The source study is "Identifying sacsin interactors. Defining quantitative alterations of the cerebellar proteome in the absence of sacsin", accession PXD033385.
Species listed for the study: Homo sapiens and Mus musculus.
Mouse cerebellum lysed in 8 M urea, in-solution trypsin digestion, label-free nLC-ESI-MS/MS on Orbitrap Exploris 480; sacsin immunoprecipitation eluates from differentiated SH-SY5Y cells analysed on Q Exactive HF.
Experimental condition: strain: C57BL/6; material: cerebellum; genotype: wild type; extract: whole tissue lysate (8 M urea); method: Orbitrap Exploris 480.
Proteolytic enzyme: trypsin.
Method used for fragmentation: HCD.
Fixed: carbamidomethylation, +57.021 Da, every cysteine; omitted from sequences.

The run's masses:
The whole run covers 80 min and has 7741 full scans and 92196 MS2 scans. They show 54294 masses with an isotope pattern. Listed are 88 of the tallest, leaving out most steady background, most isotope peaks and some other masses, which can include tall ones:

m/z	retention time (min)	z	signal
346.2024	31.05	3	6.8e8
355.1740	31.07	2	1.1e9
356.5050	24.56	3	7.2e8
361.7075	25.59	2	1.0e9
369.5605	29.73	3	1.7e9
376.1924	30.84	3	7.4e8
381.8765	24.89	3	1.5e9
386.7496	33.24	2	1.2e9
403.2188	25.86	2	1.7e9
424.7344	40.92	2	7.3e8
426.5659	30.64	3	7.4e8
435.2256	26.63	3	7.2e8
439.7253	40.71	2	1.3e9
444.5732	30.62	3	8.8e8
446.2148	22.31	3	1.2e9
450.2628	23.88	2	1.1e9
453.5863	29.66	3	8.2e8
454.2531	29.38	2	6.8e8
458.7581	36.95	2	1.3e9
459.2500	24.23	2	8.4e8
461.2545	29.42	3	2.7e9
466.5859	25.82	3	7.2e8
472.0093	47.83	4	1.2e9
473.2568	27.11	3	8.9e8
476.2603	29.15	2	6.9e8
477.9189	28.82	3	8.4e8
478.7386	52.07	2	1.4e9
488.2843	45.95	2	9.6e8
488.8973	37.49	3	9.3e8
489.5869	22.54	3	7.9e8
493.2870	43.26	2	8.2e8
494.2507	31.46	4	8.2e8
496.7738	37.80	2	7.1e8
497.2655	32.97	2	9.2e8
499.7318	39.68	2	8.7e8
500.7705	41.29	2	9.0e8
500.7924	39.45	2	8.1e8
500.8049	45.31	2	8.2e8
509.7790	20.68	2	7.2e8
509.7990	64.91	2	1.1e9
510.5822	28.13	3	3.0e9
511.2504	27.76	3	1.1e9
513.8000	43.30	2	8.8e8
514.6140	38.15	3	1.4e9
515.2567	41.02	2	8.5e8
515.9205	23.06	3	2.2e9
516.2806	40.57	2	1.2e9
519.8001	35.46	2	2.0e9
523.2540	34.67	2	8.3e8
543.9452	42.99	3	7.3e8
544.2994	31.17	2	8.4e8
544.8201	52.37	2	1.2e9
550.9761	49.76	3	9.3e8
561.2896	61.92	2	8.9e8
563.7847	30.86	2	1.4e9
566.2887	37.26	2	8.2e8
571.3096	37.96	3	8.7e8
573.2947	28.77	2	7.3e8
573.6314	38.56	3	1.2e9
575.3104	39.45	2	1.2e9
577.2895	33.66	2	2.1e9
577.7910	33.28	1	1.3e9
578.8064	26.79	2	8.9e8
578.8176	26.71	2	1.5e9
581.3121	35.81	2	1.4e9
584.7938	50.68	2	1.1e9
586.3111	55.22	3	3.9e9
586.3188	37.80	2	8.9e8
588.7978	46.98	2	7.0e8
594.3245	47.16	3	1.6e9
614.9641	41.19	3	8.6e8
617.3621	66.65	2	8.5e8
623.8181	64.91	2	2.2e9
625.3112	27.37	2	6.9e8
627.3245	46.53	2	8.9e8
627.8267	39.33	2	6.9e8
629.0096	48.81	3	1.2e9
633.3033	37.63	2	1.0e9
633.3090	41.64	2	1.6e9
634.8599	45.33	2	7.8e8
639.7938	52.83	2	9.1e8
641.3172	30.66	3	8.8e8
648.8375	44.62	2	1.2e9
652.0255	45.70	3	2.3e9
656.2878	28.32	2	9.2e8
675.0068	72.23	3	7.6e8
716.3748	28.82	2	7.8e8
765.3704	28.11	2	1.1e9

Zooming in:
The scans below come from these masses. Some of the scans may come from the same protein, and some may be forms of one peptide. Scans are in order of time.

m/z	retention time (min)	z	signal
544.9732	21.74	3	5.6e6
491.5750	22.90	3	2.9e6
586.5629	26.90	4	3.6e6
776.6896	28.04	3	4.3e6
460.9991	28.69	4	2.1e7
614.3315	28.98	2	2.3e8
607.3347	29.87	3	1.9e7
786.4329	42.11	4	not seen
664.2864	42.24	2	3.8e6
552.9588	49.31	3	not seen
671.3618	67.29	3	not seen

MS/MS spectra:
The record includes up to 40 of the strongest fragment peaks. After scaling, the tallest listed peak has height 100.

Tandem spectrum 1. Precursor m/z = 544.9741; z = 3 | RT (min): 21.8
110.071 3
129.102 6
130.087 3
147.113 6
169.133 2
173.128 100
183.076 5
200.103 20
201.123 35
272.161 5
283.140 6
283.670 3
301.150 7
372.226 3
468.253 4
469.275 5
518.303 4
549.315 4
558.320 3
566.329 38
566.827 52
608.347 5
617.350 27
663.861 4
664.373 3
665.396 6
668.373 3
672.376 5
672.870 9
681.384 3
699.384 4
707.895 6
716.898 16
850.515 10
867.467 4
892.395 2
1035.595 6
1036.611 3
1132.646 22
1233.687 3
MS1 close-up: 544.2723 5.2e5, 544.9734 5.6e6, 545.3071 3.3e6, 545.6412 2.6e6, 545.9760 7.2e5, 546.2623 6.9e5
Best match: SLAQTPGQGKVPPGPAK
Probability correct: 99%
Protein: Protein piccolo (Pclo, Q9QYX7)
Peak identities:
- y1, 147.113
- y4, 372.226
- y5, 469.275
- y6, 566.329
- y6^2+, 283.670
- y7, 665.396
- y9, 850.515
- y11, 1035.595
- y11^2+, 518.303
- y12, 1132.646
- y12^2+, 566.827
- y13, 1233.687
- y13^2+, 617.350
- y14^2+, 681.384
- y15^2+, 716.898
- b2, 201.123
- b3, 272.161
- y1-H2O, 129.102
- y1-NH3, 130.087
- y13-H2O^2+, 608.347
- y14-H2O^2+, 672.376
- y14-NH3^2+, 672.870
- y15-H2O^2+, 707.895
- b15-H2O^2+, 699.384
- a2, 173.128
- int(AQ), 200.103
- int(PGQ), 283.140
- int(AQT), 301.150

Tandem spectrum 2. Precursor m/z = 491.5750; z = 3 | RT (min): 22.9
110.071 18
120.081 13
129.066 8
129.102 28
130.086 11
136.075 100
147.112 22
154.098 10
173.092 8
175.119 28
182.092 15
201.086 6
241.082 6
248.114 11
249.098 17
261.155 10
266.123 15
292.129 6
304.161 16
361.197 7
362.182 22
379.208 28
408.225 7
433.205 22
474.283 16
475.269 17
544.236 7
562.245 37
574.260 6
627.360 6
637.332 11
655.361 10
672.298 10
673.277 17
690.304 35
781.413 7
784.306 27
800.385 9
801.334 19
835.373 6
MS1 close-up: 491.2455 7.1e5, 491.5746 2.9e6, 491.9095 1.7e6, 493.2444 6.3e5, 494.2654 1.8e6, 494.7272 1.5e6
Best match: QHLLYQQEEER
Probability correct: 99%
Protein: Protein piccolo (Pclo, Q9QYX7)
Peak identities:
- y1, 175.119
- y2, 304.161
- y3, 433.205
- y4, 562.245
- y5, 690.304
- b2, 266.123
- b3, 379.208
- b5, 655.361
- y4-H2O, 544.236
- y5-H2O, 672.298
- y5-NH3, 673.277
- y6-NH3, 801.334
- b2-H2O, 248.114
- b2-NH3, 249.098
- b3-H2O, 361.197
- b3-NH3, 362.182
- b4-H2O, 474.283
- b4-NH3, 475.269
- a5, 627.360
- int(YQ), 292.129
- imm(H), 110.071
- imm(Y), 136.075

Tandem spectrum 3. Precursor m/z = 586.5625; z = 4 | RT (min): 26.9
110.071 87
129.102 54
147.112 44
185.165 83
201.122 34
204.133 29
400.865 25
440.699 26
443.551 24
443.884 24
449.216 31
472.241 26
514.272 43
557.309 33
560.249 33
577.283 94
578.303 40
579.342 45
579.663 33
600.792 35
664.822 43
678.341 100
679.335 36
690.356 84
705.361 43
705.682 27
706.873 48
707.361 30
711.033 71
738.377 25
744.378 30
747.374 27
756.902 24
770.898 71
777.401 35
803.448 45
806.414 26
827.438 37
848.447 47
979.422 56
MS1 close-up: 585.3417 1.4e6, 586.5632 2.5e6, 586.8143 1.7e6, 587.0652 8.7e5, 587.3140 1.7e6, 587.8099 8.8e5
Best match: LVHSRPLSQHQEQIIQMNGK
Probability correct: 45%
Also possible: LVHSRPLSQHQEQILQMNGK (prob. 45%)
The sequence fits with Ile and with Leu.
Protein: Protein piccolo (Pclo, Q9QYX7)
Peak identities (best match):
- y1, 147.112
- y2, 204.133
- y4, 449.216
- y5, 577.283
- y6, 690.356
- y7, 803.448
- y18^3+, 711.033
- b12^2+, 706.873
- b13^2+, 770.898
- b13^3+, 514.272
- b14^2+, 827.438
- y1-H2O, 129.102
- y5-NH3, 560.249
- a2, 185.165
- int(LS), 201.122
- imm(H), 110.071

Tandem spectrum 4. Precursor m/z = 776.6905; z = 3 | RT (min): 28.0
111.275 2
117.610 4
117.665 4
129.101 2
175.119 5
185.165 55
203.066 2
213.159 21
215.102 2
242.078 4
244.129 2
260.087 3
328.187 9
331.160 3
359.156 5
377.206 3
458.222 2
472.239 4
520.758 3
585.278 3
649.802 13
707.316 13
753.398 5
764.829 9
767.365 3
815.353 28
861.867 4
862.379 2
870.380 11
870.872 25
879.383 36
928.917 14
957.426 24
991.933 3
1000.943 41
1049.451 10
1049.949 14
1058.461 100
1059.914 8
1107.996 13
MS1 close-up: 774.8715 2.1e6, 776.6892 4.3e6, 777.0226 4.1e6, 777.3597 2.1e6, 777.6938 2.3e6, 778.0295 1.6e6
Best match: IVDSGVQTDDEETADRTYASR
Probability correct: 99%
Protein: Protein piccolo (Pclo, Q9QYX7)
Peak identities:
- y1, 175.119
- y6, 753.398
- y6^2+, 377.206
- y9^2+, 520.758
- y10^2+, 585.278
- y11^2+, 649.802
- y12^2+, 707.316
- y13^2+, 764.829
- y14^2+, 815.353
- y15^2+, 879.383
- y16^2+, 928.917
- y17^2+, 957.426
- y18^2+, 1000.943
- y19^2+, 1058.461
- y20^2+, 1107.996
- b2, 213.159
- b3, 328.187
- b5, 472.239
- y15-H2O^2+, 870.380
- y15-NH3^2+, 870.872
- y18-H2O^2+, 991.933
- y19-H2O^2+, 1049.451
- y19-NH3^2+, 1049.949
- a2, 185.165
- int(DS), 203.066
- int(VD), 215.102
- int(DSG-H2O), 242.078
- int(SGV), 244.129
- int(DSG), 260.087
- int(VDSG), 359.156

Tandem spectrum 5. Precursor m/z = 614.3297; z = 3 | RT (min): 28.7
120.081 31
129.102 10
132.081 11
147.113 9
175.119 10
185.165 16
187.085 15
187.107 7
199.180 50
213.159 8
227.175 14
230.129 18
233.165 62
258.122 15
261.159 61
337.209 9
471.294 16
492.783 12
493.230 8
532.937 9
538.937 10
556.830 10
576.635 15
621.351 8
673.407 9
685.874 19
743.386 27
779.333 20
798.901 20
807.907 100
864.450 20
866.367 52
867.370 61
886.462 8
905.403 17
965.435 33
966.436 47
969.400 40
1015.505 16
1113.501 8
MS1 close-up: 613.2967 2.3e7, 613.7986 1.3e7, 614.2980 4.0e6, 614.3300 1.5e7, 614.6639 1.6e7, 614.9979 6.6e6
Best match: IIEDEEKPVDLTAGRR
Probability correct: 99%
Protein: Protein piccolo (Pclo, Q9QYX7)
Peak identities:
- y1, 175.119
- y6, 673.407
- y6^2+, 337.209
- y9^2+, 492.783
- y10^2+, 556.830
- y11^2+, 621.351
- y12^2+, 685.874
- y13^2+, 743.386
- y14^2+, 807.907
- y14^3+, 538.937
- y15^2+, 864.450
- y15^3+, 576.635
- b2, 227.175
- y14-H2O^2+, 798.901
- a2, 199.180

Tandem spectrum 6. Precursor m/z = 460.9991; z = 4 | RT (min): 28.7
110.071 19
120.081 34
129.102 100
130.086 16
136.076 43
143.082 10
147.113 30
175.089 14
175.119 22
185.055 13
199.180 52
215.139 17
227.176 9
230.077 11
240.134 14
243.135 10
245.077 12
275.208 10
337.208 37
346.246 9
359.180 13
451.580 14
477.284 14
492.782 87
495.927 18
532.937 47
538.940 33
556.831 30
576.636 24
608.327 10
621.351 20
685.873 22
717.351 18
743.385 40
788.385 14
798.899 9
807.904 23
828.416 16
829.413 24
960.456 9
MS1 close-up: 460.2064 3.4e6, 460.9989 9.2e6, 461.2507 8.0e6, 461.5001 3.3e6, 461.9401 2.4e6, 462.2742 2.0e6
Same neutral mass as scan 5, at another charge and at about the same time. The peaks in common include that scan's y9^2+, y10^2+, y11^2+, y12^2+, y13^2+, y14^2+, y14^3+ and y15^3+.
Best match: IIEDEEKPVDLTAGRR
Probability correct: 99%
Protein: Protein piccolo (Pclo, Q9QYX7)
Peak identities:
- y1, 175.119
- y3^3+, 130.086
- y6^2+, 337.208
- y9^2+, 492.782
- y10^2+, 556.831
- y11^2+, 621.351
- y12^2+, 685.873
- y13^2+, 743.385
- y13^3+, 495.927
- y14^2+, 807.904
- y14^3+, 538.940
- y15^3+, 576.636
- b2, 227.176
- y14-H2O^2+, 798.899
- a2, 199.180
- int(LT), 215.139
- int(IE), 243.135
- int(ED), 245.077
Likely also present: DNSTMGYMMAKK, charge 3, m/z 459.54; its peaks: y1 147.113, b2 230.077, y2 275.208, y3 346.246, y4 477.284, y5 608.327, y7 828.416

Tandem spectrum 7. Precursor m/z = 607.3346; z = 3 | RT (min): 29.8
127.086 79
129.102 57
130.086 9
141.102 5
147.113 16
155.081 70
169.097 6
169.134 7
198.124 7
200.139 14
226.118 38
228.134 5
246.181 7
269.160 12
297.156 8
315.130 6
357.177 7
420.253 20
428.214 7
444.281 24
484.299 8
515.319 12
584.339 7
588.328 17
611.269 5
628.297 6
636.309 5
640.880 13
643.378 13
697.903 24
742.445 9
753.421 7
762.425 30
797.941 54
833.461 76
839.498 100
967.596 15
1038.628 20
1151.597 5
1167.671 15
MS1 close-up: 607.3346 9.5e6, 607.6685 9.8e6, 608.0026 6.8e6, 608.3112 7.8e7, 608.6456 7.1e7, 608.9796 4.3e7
Best match: GPAAENLEAKPVQAPTVK
Probability correct: 99%
Protein: Protein piccolo (Pclo, Q9QYX7)
Peak identities:
- y1, 147.113
- y2, 246.181
- y4, 444.281
- y5, 515.319
- y6, 643.378
- y7, 742.445
- y8, 839.498
- y8^2+, 420.253
- y9, 967.596
- y9^2+, 484.299
- y10, 1038.628
- y11, 1167.671
- y11^2+, 584.339
- y12^2+, 640.880
- y13^2+, 697.903
- y14^2+, 762.425
- y15^2+, 797.941
- y16^2+, 833.461
- y17^3+, 588.328
- b2, 155.081
- b3, 226.118
- b4, 297.156
- y1-H2O, 129.102
- y1-NH3, 130.086
- y14-H2O^2+, 753.421
- a2, 127.086
- a3, 198.124
- a4, 269.160
- int(PA-CO), 141.102
- int(PA), 169.097
- int(AK), 200.139
- int(NL), 228.134
- int(AEN), 315.130
- int(ENL), 357.177
- int(AENL), 428.214

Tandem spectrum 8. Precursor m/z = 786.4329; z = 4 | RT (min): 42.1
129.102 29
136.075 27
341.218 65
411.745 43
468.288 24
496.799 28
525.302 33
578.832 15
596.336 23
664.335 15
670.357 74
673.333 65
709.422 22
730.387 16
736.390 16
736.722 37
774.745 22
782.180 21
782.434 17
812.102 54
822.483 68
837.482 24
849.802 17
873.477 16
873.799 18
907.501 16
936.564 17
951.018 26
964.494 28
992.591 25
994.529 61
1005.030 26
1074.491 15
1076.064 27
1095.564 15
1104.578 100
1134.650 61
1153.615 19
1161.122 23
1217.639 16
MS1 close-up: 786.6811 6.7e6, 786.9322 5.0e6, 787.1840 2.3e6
Best match: KRPTPLEIGYSSSHLRADPTVQLAPSPPK
Probability correct: 90%
Protein: Protein piccolo (Pclo, Q9QYX7)
Peak identities:
- y3, 341.218
- y5, 525.302
- y6, 596.336
- y7, 709.422
- y8, 837.482
- y9, 936.564
- y11, 1134.650
- y17^2+, 907.501
- y18^2+, 951.018
- y19^2+, 994.529
- y20^2+, 1076.064
- y21^2+, 1104.578
- y21^3+, 736.722
- y22^2+, 1161.122
- b7, 822.483
- b7^2+, 411.745
- b8^2+, 468.288
- b9, 992.591
- b9^2+, 496.799
- b18^2+, 1005.030
- b18^3+, 670.357
- b20^3+, 736.390
- b21^2+, 1153.615
- b22^2+, 1217.639
- b22^3+, 812.102
- b23^3+, 849.802
- b24^3+, 873.477
- y1-H2O, 129.102
- b20-NH3^2+, 1095.564
- p-NH3^4+, 782.180
- imm(Y), 136.075
- p-NH3^4+ isotope, 782.434

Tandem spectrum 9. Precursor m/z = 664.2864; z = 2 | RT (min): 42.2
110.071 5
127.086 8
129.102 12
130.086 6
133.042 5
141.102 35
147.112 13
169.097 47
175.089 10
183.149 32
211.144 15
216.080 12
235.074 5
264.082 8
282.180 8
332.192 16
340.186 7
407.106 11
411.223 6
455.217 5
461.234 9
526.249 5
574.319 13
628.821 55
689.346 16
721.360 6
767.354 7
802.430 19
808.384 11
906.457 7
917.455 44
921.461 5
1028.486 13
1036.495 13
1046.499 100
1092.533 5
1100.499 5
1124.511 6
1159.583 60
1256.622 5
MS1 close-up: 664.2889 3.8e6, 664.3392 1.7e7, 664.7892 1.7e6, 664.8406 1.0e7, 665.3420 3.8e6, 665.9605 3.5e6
Best match: CMDLSASAMDVK
Probability correct: 90%
Protein: Protein piccolo (Pclo, Q9QYX7)
Peak identities:
- y1, 147.112
- y7, 721.360
- y8, 808.384
- y9, 921.461
- y9^2+, 461.234
- y10, 1036.495
- b3, 407.106
- y1-H2O, 129.102
- y1-NH3, 130.086
- a1, 133.042
- a2, 264.082
Likely also present: APIEDLDLEGQK, charge 2, m/z 664.34; its peaks: b2 169.097, b3 282.180, y3 332.192, b4 411.223, b5 526.249, y5 574.319, y6 689.346, y7 802.430, y8 917.455, y9 1046.499, y10 1159.583

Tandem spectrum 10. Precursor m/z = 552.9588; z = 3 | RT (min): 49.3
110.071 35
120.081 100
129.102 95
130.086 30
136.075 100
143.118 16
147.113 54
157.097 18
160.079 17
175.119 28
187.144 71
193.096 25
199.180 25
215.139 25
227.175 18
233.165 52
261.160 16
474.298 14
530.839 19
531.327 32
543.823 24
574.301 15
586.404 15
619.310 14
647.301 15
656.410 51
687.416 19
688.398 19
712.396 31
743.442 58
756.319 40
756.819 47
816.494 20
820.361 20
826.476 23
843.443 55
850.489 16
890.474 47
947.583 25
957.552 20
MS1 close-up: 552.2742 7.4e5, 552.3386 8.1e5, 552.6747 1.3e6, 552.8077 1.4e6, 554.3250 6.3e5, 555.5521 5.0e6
Best match: MTPPPGPQYGVGSVLR via the M+1 peak
Probability correct: 85%
Protein: Protein piccolo (Pclo, Q9QYX7)
Peak identities:
- y1, 175.119
- y4, 474.298
- y5, 531.327
- y7, 687.416
- y8, 850.489
- y14^2+, 712.396
- imm(Y), 136.075

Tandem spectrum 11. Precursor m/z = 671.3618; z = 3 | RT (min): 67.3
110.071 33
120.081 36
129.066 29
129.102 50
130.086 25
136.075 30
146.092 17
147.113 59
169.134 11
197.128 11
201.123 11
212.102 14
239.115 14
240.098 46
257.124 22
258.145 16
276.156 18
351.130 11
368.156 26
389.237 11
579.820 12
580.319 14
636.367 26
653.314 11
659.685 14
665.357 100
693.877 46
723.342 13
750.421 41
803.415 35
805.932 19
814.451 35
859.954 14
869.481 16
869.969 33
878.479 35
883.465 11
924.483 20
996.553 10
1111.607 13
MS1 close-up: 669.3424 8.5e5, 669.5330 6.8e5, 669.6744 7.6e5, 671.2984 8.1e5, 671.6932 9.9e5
Best match: QQQQLDLERELLELEK
Probability correct: 99%
Protein: Protein piccolo (Pclo, Q9QYX7)
Peak identities:
- y1, 147.113
- y2, 276.156
- y3, 389.237
- y9^2+, 579.820
- y10^2+, 636.367
- y11^2+, 693.877
- y12^2+, 750.421
- y13^2+, 814.451
- y14^2+, 878.479
- b2, 257.124
- y1-H2O, 129.102
- y1-NH3, 130.086
- y2-H2O, 258.145
- y13-NH3^2+, 805.932
- y14-H2O^2+, 869.481
- y14-NH3^2+, 869.969
- b2-H2O, 239.115
- b2-NH3, 240.098
- b3-NH3, 368.156
- b6-H2O, 723.342
- b13-H2O^2+, 803.415
- b14-H2O^2+, 859.954
- b15-H2O^2+, 924.483
- p-H2O^3+, 665.357
- y9^2+ isotope, 580.319

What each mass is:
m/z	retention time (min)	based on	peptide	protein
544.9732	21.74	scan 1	SLAQTPGQGKVPPGPAK	Pclo
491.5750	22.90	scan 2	QHLLYQQEEER	Pclo
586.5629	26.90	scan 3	LVHSRPLSQHQEQIIQMNGK (I or L uncertain)	Pclo
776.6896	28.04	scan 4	IVDSGVQTDDEETADRTYASR	Pclo
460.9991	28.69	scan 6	IIEDEEKPVDLTAGRR	Pclo
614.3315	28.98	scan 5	IIEDEEKPVDLTAGRR	Pclo
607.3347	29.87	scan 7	GPAAENLEAKPVQAPTVK	Pclo
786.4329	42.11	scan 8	KRPTPLEIGYSSSHLRADPTVQLAPSPPK	Pclo
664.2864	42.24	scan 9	CMDLSASAMDVK	Pclo
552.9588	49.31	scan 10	MTPPPGPQYGVGSVLR via the M+1 peak	Pclo
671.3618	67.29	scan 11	QQQQLDLERELLELEK	Pclo

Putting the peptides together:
- Scans 1, 2, 3, 4, 5, 6, 7, 8, 9, 10 and 11: 10 peptides of Protein piccolo (Pclo, Q9QYX7). These scans cover residues 328-344, 940-957, 2672-2683, 2851-2866, 2997-3012, 3139-3154, 3194-3204, 3369-3389, 3520-3548 and 4395-4414 of its 5068 residues.